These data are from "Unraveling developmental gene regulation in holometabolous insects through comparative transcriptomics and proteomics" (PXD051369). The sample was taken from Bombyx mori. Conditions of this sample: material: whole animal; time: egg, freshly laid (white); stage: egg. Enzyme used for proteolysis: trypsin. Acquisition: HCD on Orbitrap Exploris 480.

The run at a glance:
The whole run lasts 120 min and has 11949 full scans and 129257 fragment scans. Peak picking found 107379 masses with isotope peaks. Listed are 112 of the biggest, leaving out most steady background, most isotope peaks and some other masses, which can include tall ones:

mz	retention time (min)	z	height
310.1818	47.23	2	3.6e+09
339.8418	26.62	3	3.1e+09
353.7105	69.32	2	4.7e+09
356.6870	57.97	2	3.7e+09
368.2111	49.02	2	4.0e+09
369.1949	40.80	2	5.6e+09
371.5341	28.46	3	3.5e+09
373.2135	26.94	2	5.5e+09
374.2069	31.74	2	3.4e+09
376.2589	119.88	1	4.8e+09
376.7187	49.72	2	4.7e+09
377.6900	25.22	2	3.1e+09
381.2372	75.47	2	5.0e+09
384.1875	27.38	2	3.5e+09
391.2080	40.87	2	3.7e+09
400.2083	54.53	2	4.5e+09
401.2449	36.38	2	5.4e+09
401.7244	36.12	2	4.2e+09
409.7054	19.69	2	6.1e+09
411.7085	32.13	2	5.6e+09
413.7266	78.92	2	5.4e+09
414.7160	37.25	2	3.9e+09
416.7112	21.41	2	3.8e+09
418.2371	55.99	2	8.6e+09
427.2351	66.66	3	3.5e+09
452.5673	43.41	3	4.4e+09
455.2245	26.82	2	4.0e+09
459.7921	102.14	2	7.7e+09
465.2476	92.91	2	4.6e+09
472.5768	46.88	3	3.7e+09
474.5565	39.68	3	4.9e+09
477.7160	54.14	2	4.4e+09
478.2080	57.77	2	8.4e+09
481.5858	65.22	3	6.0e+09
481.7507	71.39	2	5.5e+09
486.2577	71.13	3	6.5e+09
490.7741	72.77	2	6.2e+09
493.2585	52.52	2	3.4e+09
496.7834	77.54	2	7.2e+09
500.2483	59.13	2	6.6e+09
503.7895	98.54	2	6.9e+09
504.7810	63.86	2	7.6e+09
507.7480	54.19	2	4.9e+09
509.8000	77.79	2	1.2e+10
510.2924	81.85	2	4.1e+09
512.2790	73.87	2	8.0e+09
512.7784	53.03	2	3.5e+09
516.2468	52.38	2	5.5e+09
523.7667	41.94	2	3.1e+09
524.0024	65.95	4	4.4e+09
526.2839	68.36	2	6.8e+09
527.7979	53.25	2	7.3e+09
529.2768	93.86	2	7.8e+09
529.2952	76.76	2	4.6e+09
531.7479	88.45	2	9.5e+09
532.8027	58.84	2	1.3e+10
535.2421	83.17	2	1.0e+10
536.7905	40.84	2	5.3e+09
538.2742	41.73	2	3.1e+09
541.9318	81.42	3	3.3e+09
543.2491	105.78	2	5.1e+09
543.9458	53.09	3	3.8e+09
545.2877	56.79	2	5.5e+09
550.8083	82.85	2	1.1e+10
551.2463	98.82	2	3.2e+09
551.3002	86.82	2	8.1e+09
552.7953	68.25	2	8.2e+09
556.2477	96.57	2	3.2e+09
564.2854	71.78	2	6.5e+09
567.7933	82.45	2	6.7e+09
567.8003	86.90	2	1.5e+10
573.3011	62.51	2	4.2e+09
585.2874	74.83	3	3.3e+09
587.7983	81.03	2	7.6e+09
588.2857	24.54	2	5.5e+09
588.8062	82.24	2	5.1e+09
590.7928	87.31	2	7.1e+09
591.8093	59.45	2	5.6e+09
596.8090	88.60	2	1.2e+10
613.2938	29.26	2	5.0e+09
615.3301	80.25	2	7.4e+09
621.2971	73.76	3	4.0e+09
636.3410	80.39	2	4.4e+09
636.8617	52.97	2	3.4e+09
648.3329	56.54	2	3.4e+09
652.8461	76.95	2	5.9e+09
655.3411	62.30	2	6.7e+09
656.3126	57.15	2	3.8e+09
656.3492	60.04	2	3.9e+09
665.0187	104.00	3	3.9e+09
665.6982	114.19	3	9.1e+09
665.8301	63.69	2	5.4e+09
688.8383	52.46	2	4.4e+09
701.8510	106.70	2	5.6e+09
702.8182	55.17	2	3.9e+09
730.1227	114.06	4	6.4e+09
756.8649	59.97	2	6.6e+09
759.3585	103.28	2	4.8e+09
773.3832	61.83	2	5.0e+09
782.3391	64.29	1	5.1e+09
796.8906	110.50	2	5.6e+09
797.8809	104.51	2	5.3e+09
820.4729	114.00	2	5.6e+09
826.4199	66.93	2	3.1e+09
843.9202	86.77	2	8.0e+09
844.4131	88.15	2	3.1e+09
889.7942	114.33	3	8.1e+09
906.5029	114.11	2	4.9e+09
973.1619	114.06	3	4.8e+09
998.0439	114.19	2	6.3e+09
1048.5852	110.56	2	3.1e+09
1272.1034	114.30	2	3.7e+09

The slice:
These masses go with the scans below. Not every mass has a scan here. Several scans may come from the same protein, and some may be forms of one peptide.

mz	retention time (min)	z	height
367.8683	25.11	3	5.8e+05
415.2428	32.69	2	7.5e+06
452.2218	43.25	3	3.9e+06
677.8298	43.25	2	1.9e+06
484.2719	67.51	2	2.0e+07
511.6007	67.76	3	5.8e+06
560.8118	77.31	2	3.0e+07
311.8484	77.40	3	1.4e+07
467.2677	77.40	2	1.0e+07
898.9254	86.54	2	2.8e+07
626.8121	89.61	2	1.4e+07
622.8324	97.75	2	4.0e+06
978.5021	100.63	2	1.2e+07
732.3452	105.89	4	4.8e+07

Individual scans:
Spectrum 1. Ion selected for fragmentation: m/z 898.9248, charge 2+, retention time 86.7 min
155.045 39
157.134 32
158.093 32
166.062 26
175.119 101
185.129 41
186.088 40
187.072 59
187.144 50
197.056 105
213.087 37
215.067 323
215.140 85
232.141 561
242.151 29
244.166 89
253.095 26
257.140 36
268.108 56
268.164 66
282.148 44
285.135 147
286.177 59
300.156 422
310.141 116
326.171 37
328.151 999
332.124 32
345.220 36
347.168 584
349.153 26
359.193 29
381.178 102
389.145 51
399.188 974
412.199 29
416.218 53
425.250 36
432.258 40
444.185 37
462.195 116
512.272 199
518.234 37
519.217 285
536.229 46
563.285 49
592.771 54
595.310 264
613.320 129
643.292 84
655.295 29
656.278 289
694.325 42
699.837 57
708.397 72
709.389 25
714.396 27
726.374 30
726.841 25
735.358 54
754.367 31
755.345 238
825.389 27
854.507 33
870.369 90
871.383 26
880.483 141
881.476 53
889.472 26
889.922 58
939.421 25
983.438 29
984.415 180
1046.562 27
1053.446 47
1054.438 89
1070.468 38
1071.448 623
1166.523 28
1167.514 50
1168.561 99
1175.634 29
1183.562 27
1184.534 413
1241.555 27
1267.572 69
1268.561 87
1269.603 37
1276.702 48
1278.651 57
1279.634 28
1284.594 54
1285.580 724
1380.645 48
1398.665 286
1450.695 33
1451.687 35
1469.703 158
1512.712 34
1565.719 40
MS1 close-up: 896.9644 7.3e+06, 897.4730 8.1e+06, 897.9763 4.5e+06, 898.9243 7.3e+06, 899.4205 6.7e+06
Peak identities: 359.193 (y3 +PDK), 416.218 (y4 +G), 563.285 (y5 +F), 694.325 (y6 +M), 1168.561 (y10), 1512.712 (y13 +DQT), 825.389 (y14++ +H), 285.135 (b2 +FH), 399.188 (y4-NH3), 1380.645 (y12-NH3), 871.383 (b7-H2O), 257.140 (a2), 889.922 (precursor-H2O++)
Proposed peptide: FHDQTPYTIMFGPDK
Confidence: good, 90%
Source protein: Calnexin (A0A8R1WHT7)

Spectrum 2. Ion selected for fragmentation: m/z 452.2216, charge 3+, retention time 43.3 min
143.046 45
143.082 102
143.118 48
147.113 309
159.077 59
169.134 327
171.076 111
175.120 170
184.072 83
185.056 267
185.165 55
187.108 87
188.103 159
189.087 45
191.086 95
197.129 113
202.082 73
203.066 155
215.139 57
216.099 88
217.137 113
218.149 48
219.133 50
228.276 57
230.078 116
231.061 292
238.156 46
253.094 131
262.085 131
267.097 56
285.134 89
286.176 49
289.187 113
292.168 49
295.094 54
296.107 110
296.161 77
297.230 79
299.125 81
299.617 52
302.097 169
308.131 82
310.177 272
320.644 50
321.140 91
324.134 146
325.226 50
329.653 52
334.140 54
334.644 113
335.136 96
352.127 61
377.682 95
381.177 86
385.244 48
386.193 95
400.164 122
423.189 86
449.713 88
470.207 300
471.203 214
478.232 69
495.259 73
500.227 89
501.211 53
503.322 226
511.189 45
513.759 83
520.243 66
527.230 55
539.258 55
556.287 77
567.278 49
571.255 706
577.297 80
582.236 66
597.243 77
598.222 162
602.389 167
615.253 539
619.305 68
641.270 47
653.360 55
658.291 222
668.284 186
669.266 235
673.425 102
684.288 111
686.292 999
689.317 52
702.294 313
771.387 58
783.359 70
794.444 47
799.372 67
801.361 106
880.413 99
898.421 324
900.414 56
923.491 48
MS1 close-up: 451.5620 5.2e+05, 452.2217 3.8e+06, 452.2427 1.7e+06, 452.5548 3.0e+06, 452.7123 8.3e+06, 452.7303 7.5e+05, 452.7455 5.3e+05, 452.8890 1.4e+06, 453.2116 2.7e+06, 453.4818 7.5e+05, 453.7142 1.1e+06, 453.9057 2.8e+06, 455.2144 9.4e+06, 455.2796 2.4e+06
Peak identities: 147.113 (y1 +K), 310.177 (y2 +Y), 470.207 (y3 +C[Carbamidomethyl]), 571.255 (y4 +T), 702.294 (y5 +M), 801.361 (y6 +V), 898.421 (y7 +P), 449.713 (y7++), 513.759 (y8++ +K), 230.078 (b2 +ND), 653.360 (b6), 292.168 (y2-H2O), 684.288 (y5-H2O), 783.359 (y6-H2O), 880.413 (y7-H2O), 202.082 (a2), 325.226 (internal VKP)
Proposed peptide: NDVKPVMTC[Carbamidomethyl]YK
Confidence: firm, 99%
Source protein: Phosphatidylinositol transfer protein N-terminal domain-containing protein (A0A8R1WIL8)

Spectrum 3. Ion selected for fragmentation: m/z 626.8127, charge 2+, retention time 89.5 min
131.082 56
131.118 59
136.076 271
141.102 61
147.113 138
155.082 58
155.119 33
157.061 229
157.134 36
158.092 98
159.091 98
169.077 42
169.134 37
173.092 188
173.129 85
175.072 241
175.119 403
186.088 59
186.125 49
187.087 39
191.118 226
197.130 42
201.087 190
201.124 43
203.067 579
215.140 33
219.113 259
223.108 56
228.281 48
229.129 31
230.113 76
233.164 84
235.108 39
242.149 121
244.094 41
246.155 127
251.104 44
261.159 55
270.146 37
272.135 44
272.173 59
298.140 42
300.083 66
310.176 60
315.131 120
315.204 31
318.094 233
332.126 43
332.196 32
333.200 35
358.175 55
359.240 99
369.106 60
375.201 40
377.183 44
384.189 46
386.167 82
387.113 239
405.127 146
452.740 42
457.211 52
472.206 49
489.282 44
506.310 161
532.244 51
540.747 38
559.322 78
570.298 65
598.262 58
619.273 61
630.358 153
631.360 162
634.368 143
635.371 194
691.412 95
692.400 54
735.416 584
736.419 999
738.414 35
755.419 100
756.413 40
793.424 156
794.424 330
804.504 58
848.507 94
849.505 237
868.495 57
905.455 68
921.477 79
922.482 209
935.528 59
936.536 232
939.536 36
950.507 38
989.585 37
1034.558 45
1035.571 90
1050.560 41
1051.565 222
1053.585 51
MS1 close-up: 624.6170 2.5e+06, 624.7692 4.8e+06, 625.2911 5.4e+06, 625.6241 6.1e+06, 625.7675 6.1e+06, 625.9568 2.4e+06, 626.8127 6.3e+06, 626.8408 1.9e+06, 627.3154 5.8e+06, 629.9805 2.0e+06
Peak identities: none made
Proposed peptide: none found
Some peaks fit a peptide that may have been co-isolated: AFLQYAALAER (2+, m/z 626.84): 175.119 (y1), 219.113 (b2), 332.196 (b3), 375.201 (y3), 559.322 (y5), 630.358 (y6), 793.424 (y7), 921.477 (y8), 1034.558 (y9)

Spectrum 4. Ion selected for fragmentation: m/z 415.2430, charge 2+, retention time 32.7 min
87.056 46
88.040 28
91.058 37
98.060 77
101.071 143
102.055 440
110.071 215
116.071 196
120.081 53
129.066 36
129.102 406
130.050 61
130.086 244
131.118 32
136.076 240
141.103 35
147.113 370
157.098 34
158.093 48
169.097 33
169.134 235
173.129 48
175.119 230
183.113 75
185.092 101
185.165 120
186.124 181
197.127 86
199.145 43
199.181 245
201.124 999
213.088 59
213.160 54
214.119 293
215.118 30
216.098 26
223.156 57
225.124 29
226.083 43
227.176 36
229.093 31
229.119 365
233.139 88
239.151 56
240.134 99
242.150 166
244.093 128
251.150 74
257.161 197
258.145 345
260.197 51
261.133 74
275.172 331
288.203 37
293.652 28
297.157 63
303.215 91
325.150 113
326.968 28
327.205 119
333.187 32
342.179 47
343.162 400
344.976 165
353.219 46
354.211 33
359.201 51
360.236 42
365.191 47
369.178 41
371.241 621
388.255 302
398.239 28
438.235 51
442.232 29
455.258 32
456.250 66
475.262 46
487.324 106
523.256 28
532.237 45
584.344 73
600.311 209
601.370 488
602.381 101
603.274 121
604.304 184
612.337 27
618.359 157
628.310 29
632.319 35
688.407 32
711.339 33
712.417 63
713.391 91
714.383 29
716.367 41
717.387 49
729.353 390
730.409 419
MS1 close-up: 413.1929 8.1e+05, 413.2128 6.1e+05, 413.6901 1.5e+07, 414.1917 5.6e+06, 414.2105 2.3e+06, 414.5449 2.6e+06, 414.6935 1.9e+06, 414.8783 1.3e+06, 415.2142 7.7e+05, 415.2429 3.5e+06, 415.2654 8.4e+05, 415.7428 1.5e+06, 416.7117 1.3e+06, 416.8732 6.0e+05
Peak identities: 147.113 (y1 +K), 275.172 (y2 +Q), 388.255 (y3 +I), 487.324 (y4 +V), 601.370 (y5 +N), 730.409 (y6 +E), 229.119 (b2 +VE), 343.162 (b3 +N), 442.232 (b4 +V), 129.102 (y1-H2O), 130.086 (y1-NH3), 257.161 (y2-H2O), 258.145 (y2-NH3), 584.344 (y5-NH3), 325.150 (b3-H2O), 201.124 (a2), 327.205 (internal NVI), 87.056 (immonium N), 101.071 (immonium Q), 102.055 (immonium E)
Proposed peptide: VENVIQK
Confidence: firm, 99%
Source protein: Phosphatidylinositol transfer protein N-terminal domain-containing protein (A0A8R1WIL8)

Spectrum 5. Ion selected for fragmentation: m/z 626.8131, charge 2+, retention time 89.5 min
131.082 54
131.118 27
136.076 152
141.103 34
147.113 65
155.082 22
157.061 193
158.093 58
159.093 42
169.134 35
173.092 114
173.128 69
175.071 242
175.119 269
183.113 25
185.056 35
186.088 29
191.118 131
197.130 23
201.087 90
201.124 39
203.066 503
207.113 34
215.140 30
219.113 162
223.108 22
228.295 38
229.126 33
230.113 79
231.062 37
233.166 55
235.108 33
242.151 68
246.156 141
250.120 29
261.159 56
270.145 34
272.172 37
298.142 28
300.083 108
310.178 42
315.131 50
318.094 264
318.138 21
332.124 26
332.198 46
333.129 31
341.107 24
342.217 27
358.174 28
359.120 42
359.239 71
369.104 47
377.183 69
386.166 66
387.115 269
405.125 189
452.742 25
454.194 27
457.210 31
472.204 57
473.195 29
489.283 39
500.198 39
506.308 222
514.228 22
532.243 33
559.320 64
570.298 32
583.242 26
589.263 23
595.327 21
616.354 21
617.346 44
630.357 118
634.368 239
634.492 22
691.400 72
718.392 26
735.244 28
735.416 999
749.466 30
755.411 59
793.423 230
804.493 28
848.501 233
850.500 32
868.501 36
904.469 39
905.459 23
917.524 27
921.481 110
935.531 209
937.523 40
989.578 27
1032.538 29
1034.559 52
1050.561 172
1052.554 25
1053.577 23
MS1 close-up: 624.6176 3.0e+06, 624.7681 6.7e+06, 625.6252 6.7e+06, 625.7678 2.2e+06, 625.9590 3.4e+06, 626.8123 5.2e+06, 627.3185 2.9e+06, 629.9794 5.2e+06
Peak identities: 147.113 (y1 +K), 735.416 (y6), 848.501 (y7 +L), 935.531 (y8 +S), 1050.561 (y9 +D), 203.066 (b2 +DS), 318.094 (b3 +D), 405.125 (b4 +S), 718.392 (y6-NH3), 917.524 (y8-H2O), 1032.538 (y9-H2O), 185.056 (b2-H2O), 300.083 (b3-H2O), 387.115 (b4-H2O), 500.198 (b5-H2O), 175.071 (a2), 173.128 (internal SL-CO), 183.113 (internal SL-H2O), 201.124 (internal SL), 233.166 (internal LF-CO), 261.159 (internal LF)
Proposed peptide: DSDSLFDRGLK
Confidence: speculative, 30%
Other candidates: DSDSFLDRGLK, speculative, 5%; anything else, fair, 65%
Two adjacent residues could be the other way round.
Looks chimeric with: AFLQYAALAER (2+, m/z 626.84): 175.119 (y1), 219.113 (b2), 332.198 (b3), 559.320 (y5), 630.357 (y6), 793.423 (y7), 921.481 (y8), 1034.559 (y9)

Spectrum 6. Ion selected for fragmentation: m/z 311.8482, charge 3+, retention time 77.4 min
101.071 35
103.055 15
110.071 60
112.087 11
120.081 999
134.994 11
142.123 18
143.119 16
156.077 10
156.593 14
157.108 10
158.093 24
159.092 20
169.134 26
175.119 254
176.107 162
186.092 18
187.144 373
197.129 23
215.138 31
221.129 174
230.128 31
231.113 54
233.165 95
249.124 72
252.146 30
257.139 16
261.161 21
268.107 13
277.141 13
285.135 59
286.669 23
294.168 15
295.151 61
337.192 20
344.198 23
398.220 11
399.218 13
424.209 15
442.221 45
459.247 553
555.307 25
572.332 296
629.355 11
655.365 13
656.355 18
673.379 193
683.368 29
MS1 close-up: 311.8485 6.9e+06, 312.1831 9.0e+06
Peak identities: 175.119 (y1 +R), 156.593 (y2++ +H), 459.247 (y3 +F), 230.128 (y3++), 572.332 (y4 +I), 286.669 (y4++), 673.379 (y5 +T), 337.192 (y5++), 261.161 (b2 +LF), 157.108 (y1-H2O), 158.093 (y1-NH3), 294.168 (y2-H2O), 295.151 (y2-NH3), 442.221 (y3-NH3), 555.307 (y4-NH3), 655.365 (y5-H2O), 656.355 (y5-NH3), 344.198 (b3-H2O), 233.165 (a2), 187.144 (internal TI-CO), 197.129 (internal TI-H2O), 215.138 (internal TI), 221.129 (internal FT-CO), 231.113 (internal FT-H2O), 249.124 (internal FT), 257.139 (internal FH-CO), 285.135 (internal FH), 398.220 (internal IFH), 110.071 (immonium H), 112.087 (immonium R-NH3), 120.081 (immonium F)
Proposed peptide: LFTIFHR
Confidence: firm, 99%
Source protein: Phosphatidylinositol transfer protein N-terminal domain-containing protein (A0A8R1WIL8)

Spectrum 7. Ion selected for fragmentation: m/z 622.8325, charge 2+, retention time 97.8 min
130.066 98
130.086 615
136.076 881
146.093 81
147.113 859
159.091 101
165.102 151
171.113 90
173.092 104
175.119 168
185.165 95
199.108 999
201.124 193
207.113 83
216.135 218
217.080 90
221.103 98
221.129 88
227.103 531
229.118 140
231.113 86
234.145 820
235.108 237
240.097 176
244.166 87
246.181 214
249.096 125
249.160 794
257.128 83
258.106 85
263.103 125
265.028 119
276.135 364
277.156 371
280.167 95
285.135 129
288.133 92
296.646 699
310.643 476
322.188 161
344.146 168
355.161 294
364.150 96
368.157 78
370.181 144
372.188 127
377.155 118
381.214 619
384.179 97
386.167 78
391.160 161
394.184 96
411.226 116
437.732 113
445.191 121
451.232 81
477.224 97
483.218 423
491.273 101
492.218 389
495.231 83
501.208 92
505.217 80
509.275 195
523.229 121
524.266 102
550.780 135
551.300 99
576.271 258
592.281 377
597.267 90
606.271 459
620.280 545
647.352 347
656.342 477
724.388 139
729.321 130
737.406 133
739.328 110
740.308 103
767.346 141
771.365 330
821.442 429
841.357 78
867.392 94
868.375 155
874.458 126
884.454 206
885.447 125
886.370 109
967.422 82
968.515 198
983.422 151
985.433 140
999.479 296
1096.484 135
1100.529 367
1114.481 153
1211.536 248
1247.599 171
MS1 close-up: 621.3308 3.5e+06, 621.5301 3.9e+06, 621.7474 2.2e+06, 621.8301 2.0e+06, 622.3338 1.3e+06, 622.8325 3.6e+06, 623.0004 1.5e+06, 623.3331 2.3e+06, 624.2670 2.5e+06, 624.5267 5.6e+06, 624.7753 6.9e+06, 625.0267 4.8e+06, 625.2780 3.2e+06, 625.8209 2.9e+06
Peak identities: 147.113 (y1 +K), 246.181 (y2 +V), 524.266 (y4 +YD), 724.388 (y6 +TV), 821.442 (y7 +P), 411.226 (y7++), 968.515 (y8 +F), 277.156 (b2 +LY), 884.454 (b7), 999.479 (b8 +D), 130.086 (y1-NH3), 249.160 (a2), 576.271 (internal PTVYD), 136.076 (immonium Y)
Proposed peptide: LYFPTVYDVK
Confidence: firm, 99%
Source protein: poly(A)-specific ribonuclease (A0A8R2GAB6)

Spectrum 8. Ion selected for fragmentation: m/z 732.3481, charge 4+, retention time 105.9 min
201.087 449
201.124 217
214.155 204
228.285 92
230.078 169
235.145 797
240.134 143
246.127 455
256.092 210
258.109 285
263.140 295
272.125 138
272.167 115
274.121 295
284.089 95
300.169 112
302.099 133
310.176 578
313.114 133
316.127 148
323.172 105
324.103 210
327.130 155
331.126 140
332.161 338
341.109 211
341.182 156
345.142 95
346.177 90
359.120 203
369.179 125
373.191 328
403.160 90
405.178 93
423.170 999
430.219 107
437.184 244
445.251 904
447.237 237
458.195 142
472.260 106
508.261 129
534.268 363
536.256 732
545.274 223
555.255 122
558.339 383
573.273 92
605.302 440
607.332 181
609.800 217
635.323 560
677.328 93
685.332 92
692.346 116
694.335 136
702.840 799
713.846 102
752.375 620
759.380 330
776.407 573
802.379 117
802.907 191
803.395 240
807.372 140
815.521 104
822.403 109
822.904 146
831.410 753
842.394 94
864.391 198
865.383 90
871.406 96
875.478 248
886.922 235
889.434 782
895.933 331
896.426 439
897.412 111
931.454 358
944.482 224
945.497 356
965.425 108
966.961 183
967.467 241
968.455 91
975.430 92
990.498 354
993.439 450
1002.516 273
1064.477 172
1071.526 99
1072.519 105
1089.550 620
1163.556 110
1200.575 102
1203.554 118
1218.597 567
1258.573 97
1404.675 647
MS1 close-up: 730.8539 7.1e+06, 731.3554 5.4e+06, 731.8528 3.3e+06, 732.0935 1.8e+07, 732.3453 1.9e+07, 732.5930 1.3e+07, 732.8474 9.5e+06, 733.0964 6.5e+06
Peak identities: none made
Proposed peptide: unidentified

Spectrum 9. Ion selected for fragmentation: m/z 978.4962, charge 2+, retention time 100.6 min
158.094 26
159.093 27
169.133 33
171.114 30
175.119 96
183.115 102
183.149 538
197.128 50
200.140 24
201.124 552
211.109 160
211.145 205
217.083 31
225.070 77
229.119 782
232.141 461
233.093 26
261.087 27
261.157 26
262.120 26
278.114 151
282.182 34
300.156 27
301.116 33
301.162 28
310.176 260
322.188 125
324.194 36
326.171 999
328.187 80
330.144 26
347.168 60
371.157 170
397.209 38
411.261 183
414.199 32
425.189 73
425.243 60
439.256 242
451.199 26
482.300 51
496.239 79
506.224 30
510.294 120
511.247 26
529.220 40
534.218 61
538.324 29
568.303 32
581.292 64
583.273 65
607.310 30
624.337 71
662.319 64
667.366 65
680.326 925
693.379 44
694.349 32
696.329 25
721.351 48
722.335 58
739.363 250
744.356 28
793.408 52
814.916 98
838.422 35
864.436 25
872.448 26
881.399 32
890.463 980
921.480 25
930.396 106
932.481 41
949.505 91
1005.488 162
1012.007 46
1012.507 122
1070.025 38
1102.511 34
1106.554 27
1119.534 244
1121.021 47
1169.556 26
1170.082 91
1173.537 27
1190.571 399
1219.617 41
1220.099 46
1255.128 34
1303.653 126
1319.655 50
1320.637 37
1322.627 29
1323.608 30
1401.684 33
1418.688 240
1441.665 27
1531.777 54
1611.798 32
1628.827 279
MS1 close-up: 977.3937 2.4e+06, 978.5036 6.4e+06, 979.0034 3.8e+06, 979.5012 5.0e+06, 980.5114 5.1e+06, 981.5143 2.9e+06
Peak identities: 310.176 (y2 +YK), 496.239 (y4 +AD), 583.273 (y5 +S), 680.326 (y6 +P), 793.408 (y7 +L), 890.463 (y8 +P), 1005.488 (y9 +D), 1119.534 (y10 +N), 1190.571 (y11 +A), 1303.653 (y12 +I), 1418.688 (y13 +D), 1628.827 (y15 +PI), 814.916 (y15++), 229.119 (b2 +EV), 328.187 (b3 +V), 425.243 (b4 +P), 538.324 (b5 +I), 662.319 (y6-H2O), 872.448 (y8-H2O), 1102.511 (y10-NH3), 1173.537 (y11-NH3), 1611.798 (y15-NH3), 211.109 (b2-H2O), 201.124 (a2), 169.133 (internal VP-CO), 183.149 (internal PI-CO), 197.128 (internal VP), 211.145 (internal PI), 300.156 (internal DIA), 301.116 (internal AND), 326.171 (internal PID), 371.157 (internal PSAD), 414.199 (internal DIAN), 439.256 (internal PIDI), 510.294 (internal PIDIA), 534.218 (internal PSADY), 581.292 (internal PLPSAD), 624.337 (internal PIDIAN)
Proposed peptide: EVVPIDIANDPLPSADYK
Confidence: good, 90%
Source protein: Phosphatidylinositol transfer protein N-terminal domain-containing protein (A0A8R1WIL8)

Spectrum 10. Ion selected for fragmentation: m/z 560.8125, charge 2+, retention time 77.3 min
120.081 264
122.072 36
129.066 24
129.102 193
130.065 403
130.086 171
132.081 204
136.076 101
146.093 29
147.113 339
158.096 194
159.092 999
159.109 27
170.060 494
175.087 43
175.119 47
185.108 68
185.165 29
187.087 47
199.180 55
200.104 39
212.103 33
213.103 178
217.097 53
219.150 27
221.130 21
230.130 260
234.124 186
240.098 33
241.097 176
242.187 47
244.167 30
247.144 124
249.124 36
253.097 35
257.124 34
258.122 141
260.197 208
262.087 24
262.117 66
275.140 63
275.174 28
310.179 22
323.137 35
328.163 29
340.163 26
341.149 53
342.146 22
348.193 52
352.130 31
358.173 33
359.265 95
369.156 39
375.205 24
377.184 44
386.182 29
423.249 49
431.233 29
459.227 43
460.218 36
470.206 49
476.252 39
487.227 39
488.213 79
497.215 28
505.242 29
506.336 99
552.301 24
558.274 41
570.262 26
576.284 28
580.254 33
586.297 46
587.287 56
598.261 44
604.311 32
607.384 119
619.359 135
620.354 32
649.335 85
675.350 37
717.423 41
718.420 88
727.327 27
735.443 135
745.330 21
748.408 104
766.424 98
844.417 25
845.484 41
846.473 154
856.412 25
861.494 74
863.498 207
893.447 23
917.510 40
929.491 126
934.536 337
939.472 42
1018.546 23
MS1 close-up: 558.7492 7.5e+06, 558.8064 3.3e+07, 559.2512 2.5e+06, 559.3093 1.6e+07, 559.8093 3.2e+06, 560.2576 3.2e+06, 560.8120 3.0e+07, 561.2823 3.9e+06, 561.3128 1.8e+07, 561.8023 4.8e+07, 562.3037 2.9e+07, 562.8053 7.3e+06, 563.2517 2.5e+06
Peak identities: 147.113 (y1 +K), 260.197 (y2 +L), 359.265 (y3 +V), 506.336 (y4 +F), 607.384 (y5 +T), 735.443 (y6 +Q), 863.498 (y7 +Q), 934.536 (y8 +A), 258.122 (b2 +WA), 386.182 (b3 +Q), 129.102 (y1-H2O), 130.086 (y1-NH3), 242.187 (y2-H2O), 717.423 (y6-H2O), 718.420 (y6-NH3), 845.484 (y7-H2O), 846.473 (y7-NH3), 423.249 (y7-H2O++), 917.510 (y8-NH3), 369.156 (b3-NH3), 497.215 (b4-NH3), 598.261 (b5-NH3), 745.330 (b6-NH3), 230.130 (a2), 552.301 (precursor-NH3++), 200.104 (internal AQ), 219.150 (internal FV-CO), 221.130 (internal TF-CO), 247.144 (internal FV), 249.124 (internal TF), 257.124 (internal QQ), 328.163 (internal AQQ), 340.163 (internal QQT-H2O), 348.193 (internal TFV), 358.173 (internal QQT), 377.184 (internal QTF), 476.252 (internal QTFV), 505.242 (internal QQTF), 120.081 (immonium F), 159.092 (immonium W)
Proposed peptide: WAQQTFVLK
Confidence: firm, 99%
Source protein: Calnexin (A0A8R1WHT7)

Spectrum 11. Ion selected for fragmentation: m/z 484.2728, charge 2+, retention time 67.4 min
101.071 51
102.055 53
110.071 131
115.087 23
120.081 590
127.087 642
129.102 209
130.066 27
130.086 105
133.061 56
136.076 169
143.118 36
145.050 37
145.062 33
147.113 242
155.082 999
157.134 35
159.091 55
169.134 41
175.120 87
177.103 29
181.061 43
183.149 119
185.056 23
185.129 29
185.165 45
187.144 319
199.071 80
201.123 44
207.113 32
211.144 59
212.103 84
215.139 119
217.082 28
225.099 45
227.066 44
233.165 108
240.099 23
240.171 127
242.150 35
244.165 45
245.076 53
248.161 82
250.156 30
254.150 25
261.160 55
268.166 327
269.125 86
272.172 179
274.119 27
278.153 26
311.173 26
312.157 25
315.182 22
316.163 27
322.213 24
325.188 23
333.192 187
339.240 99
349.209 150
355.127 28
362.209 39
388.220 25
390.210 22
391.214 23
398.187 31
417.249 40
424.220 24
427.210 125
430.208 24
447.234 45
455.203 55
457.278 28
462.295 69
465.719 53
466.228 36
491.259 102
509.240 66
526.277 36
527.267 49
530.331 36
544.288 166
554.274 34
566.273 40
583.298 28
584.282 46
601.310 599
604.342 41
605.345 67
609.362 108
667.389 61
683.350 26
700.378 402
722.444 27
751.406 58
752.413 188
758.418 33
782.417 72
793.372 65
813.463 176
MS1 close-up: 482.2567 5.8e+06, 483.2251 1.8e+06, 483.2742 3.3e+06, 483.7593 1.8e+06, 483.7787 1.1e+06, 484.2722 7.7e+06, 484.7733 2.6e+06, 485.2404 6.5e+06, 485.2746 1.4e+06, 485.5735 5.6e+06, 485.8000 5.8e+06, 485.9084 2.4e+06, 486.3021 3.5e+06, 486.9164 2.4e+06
Peak identities: 147.113 (y1 +K), 333.192 (y2 +W), 447.234 (y3 +N), 544.288 (y4 +P), 601.310 (y5 +G), 700.378 (y6 +V), 813.463 (y7 +L), 155.082 (b2 +GP), 268.166 (b3 +L), 129.102 (y1-H2O), 130.086 (y1-NH3), 315.182 (y2-H2O), 316.163 (y2-NH3), 430.208 (y3-NH3), 526.277 (y4-H2O), 527.267 (y4-NH3), 584.282 (y5-NH3), 683.350 (y6-NH3), 250.156 (b3-H2O), 127.087 (a2), 240.171 (a3), 183.149 (internal PL-CO), 211.144 (internal PL), 212.103 (internal PN), 254.150 (internal VGP), 269.125 (internal GPN), 455.203 (internal GPNW), 159.091 (immonium W)
Proposed peptide: GPLVGPNWK
Confidence: firm, 99%
Source protein: Phosphatidylinositol transfer protein N-terminal domain-containing protein (A0A8R1WIL8)
Looks chimeric with: TLFITGASR (2+, m/z 483.27): 175.120 (y1), 215.139 (b2), 362.209 (b3), 390.210 (y4), 491.259 (y5), 604.342 (y6), 751.406 (y7)

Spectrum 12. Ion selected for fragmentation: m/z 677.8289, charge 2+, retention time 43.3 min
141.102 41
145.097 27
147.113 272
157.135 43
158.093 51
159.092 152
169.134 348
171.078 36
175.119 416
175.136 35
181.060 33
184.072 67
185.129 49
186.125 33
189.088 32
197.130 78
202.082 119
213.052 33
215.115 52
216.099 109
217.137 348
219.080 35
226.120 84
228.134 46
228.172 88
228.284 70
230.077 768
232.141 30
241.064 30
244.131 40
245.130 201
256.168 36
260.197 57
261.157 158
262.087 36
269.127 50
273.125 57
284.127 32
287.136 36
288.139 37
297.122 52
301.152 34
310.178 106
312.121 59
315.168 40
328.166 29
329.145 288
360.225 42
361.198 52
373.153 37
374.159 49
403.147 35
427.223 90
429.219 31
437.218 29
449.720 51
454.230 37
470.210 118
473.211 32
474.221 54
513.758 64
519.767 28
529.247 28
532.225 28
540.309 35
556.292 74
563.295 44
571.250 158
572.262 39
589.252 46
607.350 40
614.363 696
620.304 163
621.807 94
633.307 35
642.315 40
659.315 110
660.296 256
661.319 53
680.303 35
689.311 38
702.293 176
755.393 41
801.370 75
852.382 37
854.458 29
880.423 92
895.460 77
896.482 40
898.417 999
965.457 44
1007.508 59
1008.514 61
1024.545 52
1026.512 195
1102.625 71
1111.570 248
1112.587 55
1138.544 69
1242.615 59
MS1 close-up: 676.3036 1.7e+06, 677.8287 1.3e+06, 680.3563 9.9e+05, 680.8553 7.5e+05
Same neutral mass as scan 2, in a different charge state and at about the same time. Shared peaks include scan 2's y2, y3, y4, y5, y6, y7, y7++ and y8++.
Peak identities: 147.113 (y1 +K), 310.178 (y2 +Y), 470.210 (y3 +C[Carbamidomethyl]), 571.250 (y4 +T), 702.293 (y5 +M), 801.370 (y6 +V), 898.417 (y7 +P), 449.720 (y7++), 1026.512 (y8 +K), 513.758 (y8++), 563.295 (y9++ +V), 230.077 (b2 +ND), 329.145 (b3 +V), 880.423 (y7-H2O), 1008.514 (y8-H2O), 213.052 (b2-NH3), 312.121 (b3-NH3), 202.082 (a2), 301.152 (a3), 429.219 (internal PVMT), 589.252 (internal PVMTC[Carbamidomethyl])
Proposed peptide: NDVKPVMTC[Carbamidomethyl]YK
Confidence: firm, 99%
Source protein: Phosphatidylinositol transfer protein N-terminal domain-containing protein (A0A8R1WIL8)

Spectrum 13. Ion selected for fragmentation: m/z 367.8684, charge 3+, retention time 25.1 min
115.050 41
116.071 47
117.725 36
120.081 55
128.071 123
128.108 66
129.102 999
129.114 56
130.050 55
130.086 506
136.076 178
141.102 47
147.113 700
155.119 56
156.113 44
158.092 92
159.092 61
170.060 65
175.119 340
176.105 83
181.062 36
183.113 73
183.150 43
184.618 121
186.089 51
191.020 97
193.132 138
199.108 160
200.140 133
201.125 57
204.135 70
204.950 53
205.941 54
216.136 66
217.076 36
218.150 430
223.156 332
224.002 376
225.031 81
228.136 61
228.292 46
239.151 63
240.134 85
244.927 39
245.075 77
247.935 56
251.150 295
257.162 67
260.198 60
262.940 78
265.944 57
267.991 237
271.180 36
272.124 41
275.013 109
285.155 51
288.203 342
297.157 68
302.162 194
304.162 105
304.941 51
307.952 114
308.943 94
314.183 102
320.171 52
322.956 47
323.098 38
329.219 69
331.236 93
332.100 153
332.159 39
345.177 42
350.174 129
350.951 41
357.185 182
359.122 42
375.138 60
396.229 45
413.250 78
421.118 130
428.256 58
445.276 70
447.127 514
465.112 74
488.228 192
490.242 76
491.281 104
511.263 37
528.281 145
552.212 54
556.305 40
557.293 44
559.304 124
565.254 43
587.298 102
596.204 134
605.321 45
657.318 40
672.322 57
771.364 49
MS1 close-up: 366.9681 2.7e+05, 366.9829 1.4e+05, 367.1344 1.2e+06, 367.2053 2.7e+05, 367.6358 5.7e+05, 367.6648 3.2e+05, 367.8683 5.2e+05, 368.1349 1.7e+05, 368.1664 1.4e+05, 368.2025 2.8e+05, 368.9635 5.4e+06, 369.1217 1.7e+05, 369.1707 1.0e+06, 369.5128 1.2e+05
Peak identities: 147.113 (y1 +K), 218.150 (y2 +A), 331.236 (y3 +I), 445.276 (y4 +N), 345.177 (y6++ +DE), 257.162 (b2 +KQ), 314.183 (b3 +G), 413.250 (b4 +V), 528.281 (b5 +D), 657.318 (b6 +E), 771.364 (b7 +N), 129.102 (y1-H2O), 130.086 (y1-NH3), 200.140 (y2-H2O), 201.125 (y2-NH3), 428.256 (y4-NH3), 556.305 (y5-H2O), 557.293 (y5-NH3), 672.322 (y6-NH3), 239.151 (b2-H2O), 240.134 (b2-NH3), 120.081 (b2-H2O++), 297.157 (b3-NH3), 396.229 (b4-NH3), 272.124 (internal GVD), 285.155 (internal QGV), 359.122 (internal DEN)
Proposed peptide: KQGVDENIAK
Confidence: firm, 99%
Source protein: Calnexin (A0A8R1WHT7)

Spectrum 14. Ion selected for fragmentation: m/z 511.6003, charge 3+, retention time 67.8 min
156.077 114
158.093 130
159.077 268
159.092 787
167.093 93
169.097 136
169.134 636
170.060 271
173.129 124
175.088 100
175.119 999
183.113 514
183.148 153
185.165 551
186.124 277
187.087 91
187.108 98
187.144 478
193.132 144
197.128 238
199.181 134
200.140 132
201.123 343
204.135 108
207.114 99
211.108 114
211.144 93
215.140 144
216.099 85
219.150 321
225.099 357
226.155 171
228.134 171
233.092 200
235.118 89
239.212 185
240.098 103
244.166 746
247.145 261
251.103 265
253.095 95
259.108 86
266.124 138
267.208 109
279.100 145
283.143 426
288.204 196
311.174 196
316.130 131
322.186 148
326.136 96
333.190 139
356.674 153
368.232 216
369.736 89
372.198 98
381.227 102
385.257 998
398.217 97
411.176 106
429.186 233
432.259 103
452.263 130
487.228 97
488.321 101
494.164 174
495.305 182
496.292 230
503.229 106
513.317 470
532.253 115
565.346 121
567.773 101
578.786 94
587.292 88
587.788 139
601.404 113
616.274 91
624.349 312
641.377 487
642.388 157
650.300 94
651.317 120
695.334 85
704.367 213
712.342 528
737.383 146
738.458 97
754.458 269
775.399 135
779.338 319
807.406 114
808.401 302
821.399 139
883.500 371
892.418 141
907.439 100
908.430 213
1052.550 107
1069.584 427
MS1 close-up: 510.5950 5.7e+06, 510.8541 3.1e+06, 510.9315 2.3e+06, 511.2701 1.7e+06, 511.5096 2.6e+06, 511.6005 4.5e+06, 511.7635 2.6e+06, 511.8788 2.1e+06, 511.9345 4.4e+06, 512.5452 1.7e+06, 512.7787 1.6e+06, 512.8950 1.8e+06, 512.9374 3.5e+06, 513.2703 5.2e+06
Peak identities: 175.119 (y1 +R), 288.204 (y2 +I), 385.257 (y3 +P), 193.132 (y3++), 513.317 (y4 +Q), 641.377 (y5 +Q), 754.458 (y6 +I), 883.500 (y7 +E), 1069.584 (y8 +W), 279.100 (b2 +YD), 650.300 (b5 +GKW), 779.338 (b6 +E), 892.418 (b7 +I), 158.093 (y1-NH3), 368.232 (y3-NH3), 495.305 (y4-H2O), 496.292 (y4-NH3), 624.349 (y5-NH3), 1052.550 (y8-NH3), 251.103 (a2), 487.228 (internal DGKW), 159.092 (immonium W)
Proposed peptide: YDGKWEIQQPIR
Confidence: firm, 99%
Source protein: Calnexin (A0A8R1WHT7)

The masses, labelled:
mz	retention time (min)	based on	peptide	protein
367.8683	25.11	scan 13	KQGVDENIAK	Calnexin (A0A8R1WHT7)
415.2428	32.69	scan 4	VENVIQK	Phosphatidylinositol transfer protein N-terminal domain-containing protein (A0A8R1WIL8)
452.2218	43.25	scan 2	NDVKPVMTC[Carbamidomethyl]YK	Phosphatidylinositol transfer protein N-terminal domain-containing protein (A0A8R1WIL8)
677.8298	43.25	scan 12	NDVKPVMTC[Carbamidomethyl]YK	Phosphatidylinositol transfer protein N-terminal domain-containing protein (A0A8R1WIL8)
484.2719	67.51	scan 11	GPLVGPNWK	Phosphatidylinositol transfer protein N-terminal domain-containing protein (A0A8R1WIL8)
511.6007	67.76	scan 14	YDGKWEIQQPIR	Calnexin (A0A8R1WHT7)
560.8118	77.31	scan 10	WAQQTFVLK	Calnexin (A0A8R1WHT7)
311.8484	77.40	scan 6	LFTIFHR	Phosphatidylinositol transfer protein N-terminal domain-containing protein (A0A8R1WIL8)
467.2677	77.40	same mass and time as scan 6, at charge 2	LFTIFHR	Phosphatidylinositol transfer protein N-terminal domain-containing protein (A0A8R1WIL8)
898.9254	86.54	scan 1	FHDQTPYTIMFGPDK	Calnexin (A0A8R1WHT7)
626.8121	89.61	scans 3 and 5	DSDSLFDRGLK (only a guess)	-
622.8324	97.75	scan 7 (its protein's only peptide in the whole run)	LYFPTVYDVK	poly(A)-specific ribonuclease (A0A8R2GAB6) (rests on one peptide)
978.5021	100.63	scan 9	EVVPIDIANDPLPSADYK	Phosphatidylinositol transfer protein N-terminal domain-containing protein (A0A8R1WIL8)
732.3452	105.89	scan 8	unassigned	-

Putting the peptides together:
- Scans 1, 10, 13 and 14: 4 peptides of Calnexin (A0A8R1WHT7). These scans cover residues 78-99, 169-183 and 440-448 of its 575 residues.
- Scans 2, 4, 6, 9, 11 and 12: 5 peptides of Phosphatidylinositol transfer protein N-terminal domain-containing protein (A0A8R1WIL8). These scans cover residues 143-160, 176-195, 210-216 and 221-227 of its 272 residues.